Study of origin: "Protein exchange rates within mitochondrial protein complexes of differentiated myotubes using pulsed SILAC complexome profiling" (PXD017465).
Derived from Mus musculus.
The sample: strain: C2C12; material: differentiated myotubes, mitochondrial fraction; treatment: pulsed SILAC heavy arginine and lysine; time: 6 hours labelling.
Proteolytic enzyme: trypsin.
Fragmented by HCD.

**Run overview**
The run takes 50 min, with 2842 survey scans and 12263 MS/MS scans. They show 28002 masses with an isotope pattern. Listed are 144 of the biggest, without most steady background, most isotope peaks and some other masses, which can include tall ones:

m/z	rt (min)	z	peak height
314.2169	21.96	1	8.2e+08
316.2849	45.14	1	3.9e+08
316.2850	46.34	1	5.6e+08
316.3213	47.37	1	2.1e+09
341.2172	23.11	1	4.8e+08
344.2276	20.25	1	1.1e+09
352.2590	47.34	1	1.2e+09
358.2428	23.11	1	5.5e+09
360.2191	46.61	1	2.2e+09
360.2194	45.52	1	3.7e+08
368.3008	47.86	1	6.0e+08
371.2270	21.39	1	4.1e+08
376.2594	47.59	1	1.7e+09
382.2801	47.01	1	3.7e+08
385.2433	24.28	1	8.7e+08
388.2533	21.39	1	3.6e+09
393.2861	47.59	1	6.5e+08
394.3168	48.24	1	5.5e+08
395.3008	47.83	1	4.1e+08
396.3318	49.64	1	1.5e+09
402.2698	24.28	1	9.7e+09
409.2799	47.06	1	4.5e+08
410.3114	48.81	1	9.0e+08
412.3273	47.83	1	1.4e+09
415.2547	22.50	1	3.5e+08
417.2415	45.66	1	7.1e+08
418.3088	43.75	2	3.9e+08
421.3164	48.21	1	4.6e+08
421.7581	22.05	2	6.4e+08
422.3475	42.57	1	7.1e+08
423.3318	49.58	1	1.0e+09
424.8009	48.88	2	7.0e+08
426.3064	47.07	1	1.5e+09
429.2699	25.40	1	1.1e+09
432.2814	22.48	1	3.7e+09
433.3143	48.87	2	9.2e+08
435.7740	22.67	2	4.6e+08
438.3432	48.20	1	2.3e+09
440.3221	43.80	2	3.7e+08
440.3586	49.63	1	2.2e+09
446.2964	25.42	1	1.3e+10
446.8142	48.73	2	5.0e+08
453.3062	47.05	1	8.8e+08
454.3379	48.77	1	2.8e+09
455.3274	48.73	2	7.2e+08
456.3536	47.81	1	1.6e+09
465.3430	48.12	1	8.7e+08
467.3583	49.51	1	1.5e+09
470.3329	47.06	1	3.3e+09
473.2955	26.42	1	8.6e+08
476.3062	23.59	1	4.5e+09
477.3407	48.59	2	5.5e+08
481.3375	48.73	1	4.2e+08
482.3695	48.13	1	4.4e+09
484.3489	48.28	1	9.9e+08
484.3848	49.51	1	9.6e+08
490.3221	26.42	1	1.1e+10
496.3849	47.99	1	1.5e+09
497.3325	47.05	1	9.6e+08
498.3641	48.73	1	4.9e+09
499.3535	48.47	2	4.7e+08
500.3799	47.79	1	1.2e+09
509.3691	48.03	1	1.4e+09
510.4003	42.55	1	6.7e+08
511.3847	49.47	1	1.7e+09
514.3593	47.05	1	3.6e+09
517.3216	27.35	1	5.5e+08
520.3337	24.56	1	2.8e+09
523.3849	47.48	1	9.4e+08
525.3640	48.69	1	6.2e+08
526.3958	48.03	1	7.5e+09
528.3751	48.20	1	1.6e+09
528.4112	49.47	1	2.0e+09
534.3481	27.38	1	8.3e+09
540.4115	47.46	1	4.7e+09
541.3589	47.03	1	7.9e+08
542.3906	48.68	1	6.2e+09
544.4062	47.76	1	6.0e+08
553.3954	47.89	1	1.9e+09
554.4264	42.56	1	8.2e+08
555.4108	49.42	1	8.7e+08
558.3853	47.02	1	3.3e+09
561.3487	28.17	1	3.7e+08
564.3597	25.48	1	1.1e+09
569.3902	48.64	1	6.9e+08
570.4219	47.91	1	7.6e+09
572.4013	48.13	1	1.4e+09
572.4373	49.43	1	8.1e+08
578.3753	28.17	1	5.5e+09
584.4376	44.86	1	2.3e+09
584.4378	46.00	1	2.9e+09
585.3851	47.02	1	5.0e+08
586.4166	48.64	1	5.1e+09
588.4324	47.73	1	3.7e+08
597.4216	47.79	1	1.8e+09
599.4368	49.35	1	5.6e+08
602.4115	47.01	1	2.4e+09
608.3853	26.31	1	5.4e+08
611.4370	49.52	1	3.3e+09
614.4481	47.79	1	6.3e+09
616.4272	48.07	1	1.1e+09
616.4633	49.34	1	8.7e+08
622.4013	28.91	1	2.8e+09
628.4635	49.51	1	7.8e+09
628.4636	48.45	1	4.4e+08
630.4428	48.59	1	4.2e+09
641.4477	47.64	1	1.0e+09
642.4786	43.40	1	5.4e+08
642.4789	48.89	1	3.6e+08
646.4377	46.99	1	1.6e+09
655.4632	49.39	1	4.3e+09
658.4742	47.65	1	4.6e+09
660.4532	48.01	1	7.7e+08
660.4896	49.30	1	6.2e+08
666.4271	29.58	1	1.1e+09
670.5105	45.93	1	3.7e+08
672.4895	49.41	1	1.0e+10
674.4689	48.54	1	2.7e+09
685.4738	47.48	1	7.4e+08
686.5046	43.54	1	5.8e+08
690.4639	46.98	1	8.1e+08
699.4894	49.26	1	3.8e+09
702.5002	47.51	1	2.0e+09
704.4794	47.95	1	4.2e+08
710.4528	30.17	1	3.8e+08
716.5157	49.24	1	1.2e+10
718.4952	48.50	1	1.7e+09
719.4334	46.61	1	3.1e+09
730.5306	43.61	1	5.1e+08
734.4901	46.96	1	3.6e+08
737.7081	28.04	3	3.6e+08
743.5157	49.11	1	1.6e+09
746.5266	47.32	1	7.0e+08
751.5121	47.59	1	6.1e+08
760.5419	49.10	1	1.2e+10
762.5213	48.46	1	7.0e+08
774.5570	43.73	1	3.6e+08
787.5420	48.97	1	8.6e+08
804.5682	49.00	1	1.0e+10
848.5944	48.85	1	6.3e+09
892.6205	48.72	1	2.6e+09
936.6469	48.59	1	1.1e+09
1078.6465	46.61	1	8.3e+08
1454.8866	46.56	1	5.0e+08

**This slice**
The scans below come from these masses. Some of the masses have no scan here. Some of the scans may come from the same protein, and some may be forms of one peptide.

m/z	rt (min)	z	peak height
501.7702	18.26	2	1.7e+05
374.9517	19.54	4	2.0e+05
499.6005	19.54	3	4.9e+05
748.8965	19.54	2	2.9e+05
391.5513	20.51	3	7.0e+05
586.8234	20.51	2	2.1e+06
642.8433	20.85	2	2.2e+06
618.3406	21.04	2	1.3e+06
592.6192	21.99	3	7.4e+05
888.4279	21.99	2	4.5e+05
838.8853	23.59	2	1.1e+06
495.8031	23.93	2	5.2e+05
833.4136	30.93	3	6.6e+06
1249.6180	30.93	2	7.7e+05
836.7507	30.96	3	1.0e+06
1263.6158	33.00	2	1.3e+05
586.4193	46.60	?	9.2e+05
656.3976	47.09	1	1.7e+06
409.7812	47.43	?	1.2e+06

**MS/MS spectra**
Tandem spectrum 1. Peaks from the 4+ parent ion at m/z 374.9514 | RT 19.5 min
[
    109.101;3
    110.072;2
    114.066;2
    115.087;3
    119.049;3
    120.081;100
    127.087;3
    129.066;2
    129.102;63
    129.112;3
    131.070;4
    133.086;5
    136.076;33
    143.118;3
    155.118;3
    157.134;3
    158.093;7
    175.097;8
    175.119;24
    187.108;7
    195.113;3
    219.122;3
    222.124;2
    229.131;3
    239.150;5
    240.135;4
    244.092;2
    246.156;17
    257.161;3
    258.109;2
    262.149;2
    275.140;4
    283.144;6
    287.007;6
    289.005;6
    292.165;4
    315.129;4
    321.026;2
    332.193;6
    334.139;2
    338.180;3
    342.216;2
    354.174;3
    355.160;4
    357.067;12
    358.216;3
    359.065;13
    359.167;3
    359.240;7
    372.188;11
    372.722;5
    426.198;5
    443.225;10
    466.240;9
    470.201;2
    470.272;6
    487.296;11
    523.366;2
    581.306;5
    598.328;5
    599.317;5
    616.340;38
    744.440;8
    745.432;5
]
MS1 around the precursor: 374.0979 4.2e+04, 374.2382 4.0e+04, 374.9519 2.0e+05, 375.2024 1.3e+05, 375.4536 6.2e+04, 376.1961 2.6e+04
Annotation:
y1+ +R 175.119
y2+ +A 246.156
y3+ +L 359.240
y4+ +Q 487.296
y5+ +E 616.340
y6+ +K 744.440
y6++ 372.722
b2+ +KQ 257.161
b3+ +D 372.188
b4+ +A 443.225
y1-NH3+ 158.093
y2-NH3+ 229.131
y3-NH3+ 342.216
y4-NH3+ 470.272
y5-H2O+ 598.328
y5-NH3+ 599.317
b2-H2O+ 239.150
b2-NH3+ 240.135
b2-H2O++ 120.081
b3-H2O+ 354.174
b3-NH3+ 355.160
b4-NH3+ 426.198
internal QD 244.092
internal EQ 258.109
internal YK 292.165
internal QDA 315.129
internal DAF 334.139
imm R 129.112
imm Y 136.076
Best candidate: KQDAFYKEQLAR
Match probability: 99%
Protein: MICOS complex subunit Mic19 (Chchd3, Q9CRB9)

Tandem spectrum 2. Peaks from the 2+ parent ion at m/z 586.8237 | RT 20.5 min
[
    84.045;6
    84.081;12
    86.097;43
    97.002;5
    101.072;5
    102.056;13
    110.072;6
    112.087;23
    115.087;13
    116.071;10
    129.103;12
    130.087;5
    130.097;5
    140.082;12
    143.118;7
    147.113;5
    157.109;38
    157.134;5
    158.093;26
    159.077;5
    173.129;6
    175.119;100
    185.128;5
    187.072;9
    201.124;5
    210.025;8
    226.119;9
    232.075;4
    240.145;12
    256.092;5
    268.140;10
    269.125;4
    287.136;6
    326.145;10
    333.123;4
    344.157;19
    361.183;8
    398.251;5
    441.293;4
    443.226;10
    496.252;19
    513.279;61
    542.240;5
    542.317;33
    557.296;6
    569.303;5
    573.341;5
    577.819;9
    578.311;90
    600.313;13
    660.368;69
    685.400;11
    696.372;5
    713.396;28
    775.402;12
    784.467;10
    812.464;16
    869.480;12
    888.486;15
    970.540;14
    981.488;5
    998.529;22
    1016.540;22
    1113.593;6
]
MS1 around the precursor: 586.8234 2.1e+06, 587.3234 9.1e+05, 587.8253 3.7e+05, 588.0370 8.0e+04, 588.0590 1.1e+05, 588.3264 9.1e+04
Annotation:
y1+ +R 175.119
y3+ +GE 361.183
y5+ +IV 573.341
y6+ +S 660.368
y7+ +D 775.402
y8+ +L 888.486
y9+ +Q 1016.540
b3+ +RQL 398.251
b4+ +D 513.279
b5+ +S 600.313
b6+ +I 713.396
b7+ +V 812.464
b8+ +G 869.480
b9+ +E 998.529
y1-H2O+ 157.109
y1-NH3+ 158.093
y2-NH3+ 287.136
y3-NH3+ 344.157
y4-NH3+ 443.226
b2-NH3+ 268.140
b4-NH3+ 496.252
b6-NH3+ 696.372
a6+ 685.400
a7+ 784.467
a9+ 970.540
prec-H2O++ 577.819
prec-NH3++ 578.311
internal GE-CO 159.077
internal SI-CO 173.129
internal GE 187.072
internal SI 201.124
imm E-H2O 84.045
imm L/I 86.097
imm Q 101.072
imm E 102.056
imm R-NH3 112.087
Best candidate: RQLDSIVGER
Match probability: 99%
Protein: Keratin, type II cytoskeletal 6A (KRT6A, P02538, Homo sapiens) (or a close relative), a common contaminant

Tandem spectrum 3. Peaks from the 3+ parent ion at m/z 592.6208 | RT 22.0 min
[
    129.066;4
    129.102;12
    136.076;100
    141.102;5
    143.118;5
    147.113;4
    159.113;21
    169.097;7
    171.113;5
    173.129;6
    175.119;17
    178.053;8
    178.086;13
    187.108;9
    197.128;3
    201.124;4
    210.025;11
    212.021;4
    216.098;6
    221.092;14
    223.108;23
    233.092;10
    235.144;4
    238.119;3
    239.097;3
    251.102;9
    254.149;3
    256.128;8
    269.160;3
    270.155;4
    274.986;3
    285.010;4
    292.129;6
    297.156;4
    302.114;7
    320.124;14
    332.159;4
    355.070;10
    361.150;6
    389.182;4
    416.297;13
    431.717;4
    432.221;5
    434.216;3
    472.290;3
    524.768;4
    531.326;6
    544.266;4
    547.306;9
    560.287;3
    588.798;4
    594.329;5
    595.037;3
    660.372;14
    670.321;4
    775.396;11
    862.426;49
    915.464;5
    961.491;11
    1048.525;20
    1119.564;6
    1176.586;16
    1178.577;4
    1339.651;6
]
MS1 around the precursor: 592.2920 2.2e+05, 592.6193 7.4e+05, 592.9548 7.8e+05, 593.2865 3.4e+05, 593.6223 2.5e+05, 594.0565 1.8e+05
Annotation:
y1+ +R 175.119
y3+ +LK 416.297
y4+ +D 531.326
y5+ +E 660.372
y6+ +D 775.396
y7+ +S 862.426
y7++ 431.717
y8+ +V 961.491
y9+ +S 1048.525
y9++ 524.768
y10+ +A 1119.564
y10++ 560.287
y11+ +G 1176.586
y11++ 588.798
y12+ +Y 1339.651
y12++ 670.321
b2+ +YS 251.102
b2-H2O+ 233.092
b3-H2O+ 320.124
a2+ 223.108
internal GA 129.066
internal SV-CO 159.113
internal SV-H2O 169.097
internal SV 187.108
internal GAS 216.098
internal YG 221.092
internal YGA 292.129
imm Y 136.076
Best candidate: YSSVYGASVSDEDLKR
Match probability: 99%
Protein: MICOS complex subunit Mic19 (Chchd3, Q9CRB9)

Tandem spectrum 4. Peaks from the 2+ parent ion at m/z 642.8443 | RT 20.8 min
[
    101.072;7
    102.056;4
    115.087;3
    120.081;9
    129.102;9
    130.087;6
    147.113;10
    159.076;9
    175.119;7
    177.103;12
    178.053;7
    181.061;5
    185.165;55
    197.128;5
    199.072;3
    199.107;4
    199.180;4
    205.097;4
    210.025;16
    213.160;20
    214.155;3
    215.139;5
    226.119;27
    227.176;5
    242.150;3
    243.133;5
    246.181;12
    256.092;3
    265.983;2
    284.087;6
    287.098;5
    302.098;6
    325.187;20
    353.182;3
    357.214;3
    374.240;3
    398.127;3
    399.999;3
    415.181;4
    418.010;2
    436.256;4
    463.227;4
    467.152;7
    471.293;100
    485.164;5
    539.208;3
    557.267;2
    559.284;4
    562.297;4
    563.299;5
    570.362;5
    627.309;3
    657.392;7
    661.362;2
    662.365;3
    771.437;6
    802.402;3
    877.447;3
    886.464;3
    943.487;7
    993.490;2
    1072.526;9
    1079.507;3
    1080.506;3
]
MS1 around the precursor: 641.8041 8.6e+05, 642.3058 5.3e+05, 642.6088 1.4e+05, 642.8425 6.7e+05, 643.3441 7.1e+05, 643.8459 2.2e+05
Annotation:
y1+ +K 147.113
y2+ +V 246.181
y3+ +Q 374.240
y4+ +P 471.293
y5+ +V 570.362
y6+ +S 657.392
y7+ +N 771.437
y8+ +D[+57.0215] 943.487
y9+ +E 1072.526
b2+ +VL 213.160
y1-H2O+ 129.102
y1-NH3+ 130.087
y3-NH3+ 357.214
a2+ 185.165
internal VP 197.128
internal LE-CO 215.139
internal PQ 226.119
internal LE 243.133
internal ED[+57.0215]-H2O 284.087
internal D[+57.0215]N 287.098
internal ED[+57.0215] 302.098
internal VPQ 325.187
internal LED[+57.0215] 415.181
imm Q 101.072
imm E 102.056
Best candidate: VLED[+57.0215]NSVPQVK
Match probability: 55%
Alternatives: VLE[+57.0215]DNSVPQVK, probability 20%
The doubt is over which residue is modified.
Protein: Pyruvate dehydrogenase E1 component subunit beta, mitochondrial (Pdhb, Q9D051), if the peptide is right

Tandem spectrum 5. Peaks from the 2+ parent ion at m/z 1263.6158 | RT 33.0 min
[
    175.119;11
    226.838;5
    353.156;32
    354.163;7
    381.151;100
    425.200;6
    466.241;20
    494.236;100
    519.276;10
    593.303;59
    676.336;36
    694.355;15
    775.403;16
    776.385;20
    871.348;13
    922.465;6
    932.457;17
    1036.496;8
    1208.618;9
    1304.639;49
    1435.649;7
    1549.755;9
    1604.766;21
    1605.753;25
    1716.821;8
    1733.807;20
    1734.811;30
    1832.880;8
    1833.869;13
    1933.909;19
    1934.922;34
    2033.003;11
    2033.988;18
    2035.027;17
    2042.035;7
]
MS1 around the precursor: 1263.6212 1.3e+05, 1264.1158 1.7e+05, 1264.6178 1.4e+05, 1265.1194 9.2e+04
Annotation:
y1+ +R 175.119
y4+ +IC[+57.0215]A 519.276
y7+ +GAE 776.385
y9+ +GV 932.457
y12+ +PQF 1304.639
y15+ +GGW 1604.766
y16+ +E 1733.807
y17+ +V 1832.880
y18+ +T 1933.909
y19+ +V 2033.003
b3+ +[+27.9949]-TNH 381.151
b4+ +L 494.236
b5+ +V 593.303
b6+ +T 694.355
b8+ +VE 922.465
b10+ +GG 1036.496
b6-H2O+ 676.336
b7-H2O+ 775.403
a3+ 353.156
a4+ 466.241
y16+ isotope 1734.811
y17+ isotope 1833.869
y18+ isotope 1934.922
Best candidate: [+27.9949]-TNHLVTVEGGWPQFGVGAEIC[+57.0215]AR
Match probability: 90%
Protein: Pyruvate dehydrogenase E1 component subunit beta, mitochondrial (Pdhb, Q9D051)

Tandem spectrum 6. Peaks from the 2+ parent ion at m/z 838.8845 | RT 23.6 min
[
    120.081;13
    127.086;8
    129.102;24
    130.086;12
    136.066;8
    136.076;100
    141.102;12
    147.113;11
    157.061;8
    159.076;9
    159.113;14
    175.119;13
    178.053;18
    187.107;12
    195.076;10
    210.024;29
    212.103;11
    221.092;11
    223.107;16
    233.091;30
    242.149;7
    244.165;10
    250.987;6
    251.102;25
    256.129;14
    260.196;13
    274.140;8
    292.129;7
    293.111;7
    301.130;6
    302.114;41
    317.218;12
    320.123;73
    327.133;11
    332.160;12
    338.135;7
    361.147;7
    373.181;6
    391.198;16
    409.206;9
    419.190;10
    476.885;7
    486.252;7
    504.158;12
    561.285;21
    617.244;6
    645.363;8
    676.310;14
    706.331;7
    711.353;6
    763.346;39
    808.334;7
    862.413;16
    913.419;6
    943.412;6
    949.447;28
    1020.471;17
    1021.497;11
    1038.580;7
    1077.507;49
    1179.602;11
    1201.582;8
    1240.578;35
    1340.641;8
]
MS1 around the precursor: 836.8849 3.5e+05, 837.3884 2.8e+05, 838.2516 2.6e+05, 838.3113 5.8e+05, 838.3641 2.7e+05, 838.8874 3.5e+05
Annotation:
y1+ +K 147.113
y2+ +L 260.196
y4+ +ED[+57.0215] 561.285
y5+ +D 676.310
y6+ +S 763.346
y7+ +V 862.413
y8+ +S 949.447
y9+ +A 1020.471
y10+ +G 1077.507
y11+ +Y 1240.578
b2+ +YS 251.102
b3+ +S 338.135
y1-H2O+ 129.102
y1-NH3+ 130.086
b2-H2O+ 233.091
b3-H2O+ 320.123
b4-H2O+ 419.190
a2+ 223.107
internal AS 159.076
internal SV-CO 159.113
internal SV 187.107
internal YG 221.092
internal SSV-H2O 256.129
internal SSV 274.140
internal YGA 292.129
internal VYGA 391.198
internal SDED[+57.0215] 504.158
imm Y 136.076
Best candidate: YSSVYGASVSDED[+57.0215]LK
Match probability: 35%
Alternatives: YSSVYGASVSDE[+57.0215]DLK, probability 30%; YSSVYGASVSD[+57.0215]EDLK, probability 5%
The doubt is over which residue is modified.
Protein: MICOS complex subunit Mic19 (Chchd3, Q9CRB9), if the peptide is right

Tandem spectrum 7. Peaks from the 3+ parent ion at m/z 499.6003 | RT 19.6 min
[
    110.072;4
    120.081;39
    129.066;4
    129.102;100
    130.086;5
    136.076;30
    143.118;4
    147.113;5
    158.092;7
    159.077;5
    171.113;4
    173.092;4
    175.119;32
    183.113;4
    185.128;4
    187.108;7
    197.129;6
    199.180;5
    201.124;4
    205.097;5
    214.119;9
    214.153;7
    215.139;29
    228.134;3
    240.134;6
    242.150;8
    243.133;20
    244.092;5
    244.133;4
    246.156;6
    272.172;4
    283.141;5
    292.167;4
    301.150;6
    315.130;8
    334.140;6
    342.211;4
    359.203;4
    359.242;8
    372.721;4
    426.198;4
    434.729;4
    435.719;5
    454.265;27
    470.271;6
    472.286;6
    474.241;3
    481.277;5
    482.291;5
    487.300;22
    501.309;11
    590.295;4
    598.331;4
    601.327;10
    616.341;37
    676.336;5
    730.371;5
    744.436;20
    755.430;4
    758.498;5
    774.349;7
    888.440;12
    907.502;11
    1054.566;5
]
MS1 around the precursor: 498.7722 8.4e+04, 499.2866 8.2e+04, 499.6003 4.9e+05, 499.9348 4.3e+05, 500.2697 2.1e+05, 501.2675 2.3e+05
The same neutral mass as scan 1, at another charge and at about the same time. The peaks in common include that scan's y1+, y2+, y3+, y4+, y5+, y6+ and y6++.
Annotation:
y1+ +R 175.119
y2+ +A 246.156
y3+ +L 359.242
y4+ +Q 487.300
y5+ +E 616.341
y6+ +K 744.436
y6++ 372.721
y7+ +Y 907.502
y8+ +F 1054.566
b5+ 590.295
y1-NH3+ 158.092
y3-NH3+ 342.211
y4-NH3+ 470.271
y5-H2O+ 598.331
y11-NH3++ 676.336
b2-NH3+ 240.134
b2-H2O++ 120.081
b4-NH3+ 426.198
internal QDA 315.130
internal DAF 334.140
imm Y 136.076
Best candidate: KQDAFYKEQLAR
Match probability: 99%
Protein: MICOS complex subunit Mic19 (Chchd3, Q9CRB9)

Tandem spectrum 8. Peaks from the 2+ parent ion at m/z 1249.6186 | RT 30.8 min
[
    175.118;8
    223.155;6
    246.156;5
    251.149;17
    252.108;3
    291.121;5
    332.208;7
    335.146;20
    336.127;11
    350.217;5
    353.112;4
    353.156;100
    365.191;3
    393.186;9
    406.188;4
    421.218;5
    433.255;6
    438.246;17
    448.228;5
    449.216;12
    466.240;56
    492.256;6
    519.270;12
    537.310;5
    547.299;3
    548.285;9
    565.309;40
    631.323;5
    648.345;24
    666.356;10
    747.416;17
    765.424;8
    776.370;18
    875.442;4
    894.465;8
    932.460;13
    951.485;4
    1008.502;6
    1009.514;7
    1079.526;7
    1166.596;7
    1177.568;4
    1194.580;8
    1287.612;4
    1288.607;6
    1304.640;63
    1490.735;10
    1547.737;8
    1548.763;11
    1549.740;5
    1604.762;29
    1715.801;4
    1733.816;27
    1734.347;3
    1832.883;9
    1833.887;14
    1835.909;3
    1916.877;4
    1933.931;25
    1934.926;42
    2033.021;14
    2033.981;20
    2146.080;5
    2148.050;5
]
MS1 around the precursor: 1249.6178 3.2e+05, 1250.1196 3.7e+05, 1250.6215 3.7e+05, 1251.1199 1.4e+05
Compared with scan 5, this peptide measures about 27.99 Da lighter. Shared peaks include that scan's y4+, y7+, y9+, y12+, y15+, y16+, y17+ and y18+. Moved by the same mass: that scan's b3+ to 353.156, b4+ to 466.240, b5+ to 565.309, b6+ to 666.356, b8+ to 894.465.
Annotation:
y1+ +R 175.118
y2+ +A 246.156
y3+ +C[+57.0215] 406.188
y4+ +I 519.270
y7+ +GAE 776.370
y8+ +V 875.442
y9+ +G 932.460
y10+ +F 1079.526
y12+ +PQ 1304.640
y13+ +W 1490.735
y14+ +G 1547.737
y15+ +G 1604.762
y16+ +E 1733.816
y17+ +V 1832.883
y18+ +T 1933.931
y20+ +LV 2146.080
b3+ +TNH 353.156
b4+ +L 466.240
b5+ +V 565.309
b6+ +T 666.356
b7+ +V 765.424
b8+ +E 894.465
b9+ +G 951.485
b10+ +G 1008.502
b11+ +W 1194.580
y12-NH3+ 1287.612
y16-H2O+ 1715.801
y18-NH3+ 1916.877
b3-H2O+ 335.146
b3-NH3+ 336.127
b4-H2O+ 448.228
b4-NH3+ 449.216
b5-H2O+ 547.299
b5-NH3+ 548.285
b6-H2O+ 648.345
b7-H2O+ 747.416
b11-NH3+ 1177.568
b14-H2O+ 1548.763
b14-NH3+ 1549.740
b18-NH3+ 1833.887
a4+ 438.246
a5+ 537.310
a11+ 1166.596
internal HL-CO 223.155
internal HL 251.149
internal NH 252.108
internal HLV 350.217
internal NHL 365.191
y12-NH3+ isotope 1288.607
y18+ isotope 1934.926
Best candidate: TNHLVTVEGGWPQFGVGAEIC[+57.0215]AR
Match probability: 99%
Protein: Pyruvate dehydrogenase E1 component subunit beta, mitochondrial (Pdhb, Q9D051)

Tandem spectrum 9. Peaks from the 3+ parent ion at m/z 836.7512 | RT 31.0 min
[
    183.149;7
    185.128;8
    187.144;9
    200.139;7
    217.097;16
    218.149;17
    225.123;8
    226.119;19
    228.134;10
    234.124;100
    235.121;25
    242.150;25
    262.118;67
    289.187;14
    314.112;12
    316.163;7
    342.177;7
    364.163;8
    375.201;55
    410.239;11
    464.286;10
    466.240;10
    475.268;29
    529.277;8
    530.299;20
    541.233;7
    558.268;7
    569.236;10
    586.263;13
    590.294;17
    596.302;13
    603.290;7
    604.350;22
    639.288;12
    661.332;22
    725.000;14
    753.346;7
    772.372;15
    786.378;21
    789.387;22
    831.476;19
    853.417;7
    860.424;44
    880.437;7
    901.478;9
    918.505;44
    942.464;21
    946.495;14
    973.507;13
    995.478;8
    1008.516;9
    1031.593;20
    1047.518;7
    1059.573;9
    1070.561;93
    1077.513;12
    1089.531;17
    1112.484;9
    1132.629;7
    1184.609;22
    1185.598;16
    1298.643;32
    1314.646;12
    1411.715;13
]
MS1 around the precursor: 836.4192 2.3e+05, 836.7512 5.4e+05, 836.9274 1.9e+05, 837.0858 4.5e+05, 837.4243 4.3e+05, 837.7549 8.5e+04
Compared with scan 8, the neutral mass is about 10.01 Da heavier. Recurring here: that scan's b4+ and b10+. Moved by the same mass: that scan's y1+ to 185.128, y4+ to 529.277, y7+ to 786.378, y9+ to 942.464, y10+ to 1089.531.
Annotation:
y1+ +R[+10.0083] 185.128
y4+ +IC[+57.0215]A 529.277
y7+ +GAE 786.378
y9+ +GV 942.464
y10+ +F 1089.531
y12+ +PQ 1314.646
b4+ 466.240
b10+ 1008.516
b16-NH3++ 853.417
Best candidate: TNHLVTVEGGWPQFGVGAEIC[+57.0215]AR[+10.0083]
Match probability: 85%
Protein: Pyruvate dehydrogenase E1 component subunit beta, mitochondrial (Pdhb, Q9D051)

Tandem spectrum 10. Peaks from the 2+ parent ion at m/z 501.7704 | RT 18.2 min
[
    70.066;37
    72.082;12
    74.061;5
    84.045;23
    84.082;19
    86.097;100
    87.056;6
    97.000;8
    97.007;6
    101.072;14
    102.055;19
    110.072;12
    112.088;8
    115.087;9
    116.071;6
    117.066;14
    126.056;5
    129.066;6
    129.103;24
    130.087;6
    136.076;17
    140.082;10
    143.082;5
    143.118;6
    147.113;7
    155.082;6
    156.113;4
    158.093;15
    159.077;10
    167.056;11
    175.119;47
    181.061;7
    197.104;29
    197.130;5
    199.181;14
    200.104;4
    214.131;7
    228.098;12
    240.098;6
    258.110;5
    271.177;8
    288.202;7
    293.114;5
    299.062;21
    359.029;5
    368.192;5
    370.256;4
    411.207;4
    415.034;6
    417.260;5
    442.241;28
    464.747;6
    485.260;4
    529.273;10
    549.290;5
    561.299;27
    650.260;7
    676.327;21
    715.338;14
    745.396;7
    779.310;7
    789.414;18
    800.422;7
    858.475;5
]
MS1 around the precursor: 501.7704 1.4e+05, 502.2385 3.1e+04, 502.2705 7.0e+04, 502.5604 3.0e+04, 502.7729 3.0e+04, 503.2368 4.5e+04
Annotation:
y1+ +R 175.119
y2+ +L 288.202
y4+ +SE[+57.0215] 561.299
y5+ +D 676.327
y6+ +L 789.414
b2+ +GR 214.131
b4+ +LD 442.241
b5+ +S 529.273
b6+ +E[+57.0215] 715.338
y1-NH3+ 158.093
y2-NH3+ 271.177
y7-NH3++ 464.747
b2-NH3+ 197.104
imm L/I 86.097
imm R-NH3 112.088
Best candidate: GRLDSE[+57.0215]LR
Match probability: 90%
Protein: Keratin, type II cytoskeletal 6A (KRT6A, P02538, Homo sapiens) (or a close relative), a common contaminant

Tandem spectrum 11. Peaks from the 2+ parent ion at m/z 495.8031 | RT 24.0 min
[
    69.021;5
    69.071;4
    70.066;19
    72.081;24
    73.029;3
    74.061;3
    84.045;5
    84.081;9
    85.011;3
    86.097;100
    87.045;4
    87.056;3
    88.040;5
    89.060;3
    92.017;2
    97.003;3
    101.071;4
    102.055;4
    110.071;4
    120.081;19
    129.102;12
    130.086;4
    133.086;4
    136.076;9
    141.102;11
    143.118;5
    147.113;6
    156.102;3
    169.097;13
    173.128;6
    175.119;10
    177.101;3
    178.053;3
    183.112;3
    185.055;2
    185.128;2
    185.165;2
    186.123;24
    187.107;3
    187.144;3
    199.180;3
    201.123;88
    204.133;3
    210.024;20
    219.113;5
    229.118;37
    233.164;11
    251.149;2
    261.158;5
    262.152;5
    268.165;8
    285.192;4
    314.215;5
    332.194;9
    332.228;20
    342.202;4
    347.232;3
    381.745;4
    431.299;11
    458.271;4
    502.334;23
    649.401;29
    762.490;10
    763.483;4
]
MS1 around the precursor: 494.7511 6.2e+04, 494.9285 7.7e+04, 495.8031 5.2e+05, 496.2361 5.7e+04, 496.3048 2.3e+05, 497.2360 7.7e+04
Annotation:
y1+ +K 147.113
y2+ +K[+57.0215] 332.228
y3+ +V 431.299
y4+ +A 502.334
y5+ +F 649.401
y6+ +I 762.490
y6++ 381.745
b2+ +DI 229.118
b3+ +I 342.202
y1-H2O+ 129.102
y1-NH3+ 130.086
y2-H2O+ 314.215
a1+ 88.040
a2+ 201.123
internal FA 219.113
internal IF-CO 233.164
internal IF 261.158
internal VK[+57.0215] 285.192
internal IFA 332.194
imm V 72.081
imm K-NH3 84.081
imm L/I 86.097
imm F 120.081
Best candidate: DIIFAVK[+57.0215]K
Match probability: 70%
Protein: Pyruvate dehydrogenase E1 component subunit beta, mitochondrial (Pdhb, Q9D051), if the peptide is right

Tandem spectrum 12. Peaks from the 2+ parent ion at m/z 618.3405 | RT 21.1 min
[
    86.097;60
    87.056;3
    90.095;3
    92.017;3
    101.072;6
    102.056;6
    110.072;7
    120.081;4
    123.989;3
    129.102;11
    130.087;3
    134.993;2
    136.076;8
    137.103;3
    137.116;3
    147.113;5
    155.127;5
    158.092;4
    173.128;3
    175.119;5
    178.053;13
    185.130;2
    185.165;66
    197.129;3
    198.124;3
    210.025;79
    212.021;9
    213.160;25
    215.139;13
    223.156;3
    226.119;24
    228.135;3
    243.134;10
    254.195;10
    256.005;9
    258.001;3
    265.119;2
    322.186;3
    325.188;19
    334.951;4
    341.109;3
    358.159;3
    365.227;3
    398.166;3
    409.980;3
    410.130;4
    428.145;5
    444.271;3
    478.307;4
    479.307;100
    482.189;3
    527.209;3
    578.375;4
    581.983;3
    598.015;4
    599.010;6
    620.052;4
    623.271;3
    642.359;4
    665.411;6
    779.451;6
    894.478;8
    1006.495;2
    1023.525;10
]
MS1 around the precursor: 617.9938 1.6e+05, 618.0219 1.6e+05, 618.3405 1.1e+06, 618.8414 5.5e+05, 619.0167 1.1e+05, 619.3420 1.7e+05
Annotation:
y1+ +K[+8.0142] 155.127
y2+ +V 254.195
y4+ +PQ 479.307
y5+ +V 578.375
y6+ +S 665.411
y7+ +N 779.451
y8+ +D 894.478
y9+ +E 1023.525
b2+ +VL 213.160
y1-H2O+ 137.116
y3-NH3+ 365.227
y9-NH3+ 1006.495
a2+ 185.165
internal VP 197.129
internal PQ-CO 198.124
internal LE-CO 215.139
internal PQ 226.119
internal QV 228.135
internal LE 243.134
internal VPQ 325.188
internal LED 358.159
imm L/I 86.097
imm N 87.056
imm Q 101.072
imm E 102.056
Best candidate: VLEDNSVPQVK[+8.0142]
Match probability: 99%
Protein: Pyruvate dehydrogenase E1 component subunit beta, mitochondrial (Pdhb, Q9D051)

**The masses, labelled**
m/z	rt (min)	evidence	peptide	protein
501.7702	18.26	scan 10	GRLDSE[+57.0215]LR	KRT6A of Homo sapiens (or a close relative), a contaminant
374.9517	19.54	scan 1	KQDAFYKEQLAR	Chchd3
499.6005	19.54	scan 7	KQDAFYKEQLAR	Chchd3
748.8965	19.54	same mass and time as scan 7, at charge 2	KQDAFYKEQLAR	Chchd3
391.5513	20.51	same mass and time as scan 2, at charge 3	RQLDSIVGER	KRT6A of Homo sapiens (or a close relative), a contaminant
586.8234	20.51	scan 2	RQLDSIVGER	KRT6A of Homo sapiens (or a close relative), a contaminant
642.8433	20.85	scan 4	VLED[+57.0215]NSVPQVK (uncertain)	Pdhb, if the peptide is right
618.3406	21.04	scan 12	VLEDNSVPQVK[+8.0142]	Pdhb
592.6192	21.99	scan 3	YSSVYGASVSDEDLKR	Chchd3
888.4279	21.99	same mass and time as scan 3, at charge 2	YSSVYGASVSDEDLKR	Chchd3
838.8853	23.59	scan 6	YSSVYGASVSDED[+57.0215]LK (only a guess)	Chchd3, if the peptide is right
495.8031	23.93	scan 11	DIIFAVK[+57.0215]K (uncertain)	Pdhb, if the peptide is right
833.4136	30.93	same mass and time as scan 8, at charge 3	TNHLVTVEGGWPQFGVGAEIC[+57.0215]AR	Pdhb
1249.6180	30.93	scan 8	TNHLVTVEGGWPQFGVGAEIC[+57.0215]AR	Pdhb
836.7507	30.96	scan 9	TNHLVTVEGGWPQFGVGAEIC[+57.0215]AR[+10.0083]	Pdhb
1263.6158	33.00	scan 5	[+27.9949]-TNHLVTVEGGWPQFGVGAEIC[+57.0215]AR	Pdhb
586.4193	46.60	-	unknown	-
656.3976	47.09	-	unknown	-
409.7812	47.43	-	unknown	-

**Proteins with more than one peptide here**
- Scans 1, 3 and 7: 2 peptides of MICOS complex subunit Mic19 (Chchd3, Q9CRB9). These scans cover residues 49-64 and 136-147 of its 227 residues. Scan 6 may belong here too.
- Scans 2 and 10: 2 peptides of Keratin, type II cytoskeletal 6A (KRT6A, P02538, Homo sapiens), a common contaminant. These scans cover residues 223-240 of its 564 residues. 1 of the peptides could also come from a close relative.
- Scans 5, 8, 9 and 12: 2 peptides of Pyruvate dehydrogenase E1 component subunit beta, mitochondrial (Pdhb, Q9D051). These scans cover residues 286-308 and 337-347 of its 359 residues. Scans 4 and 11 may belong here too.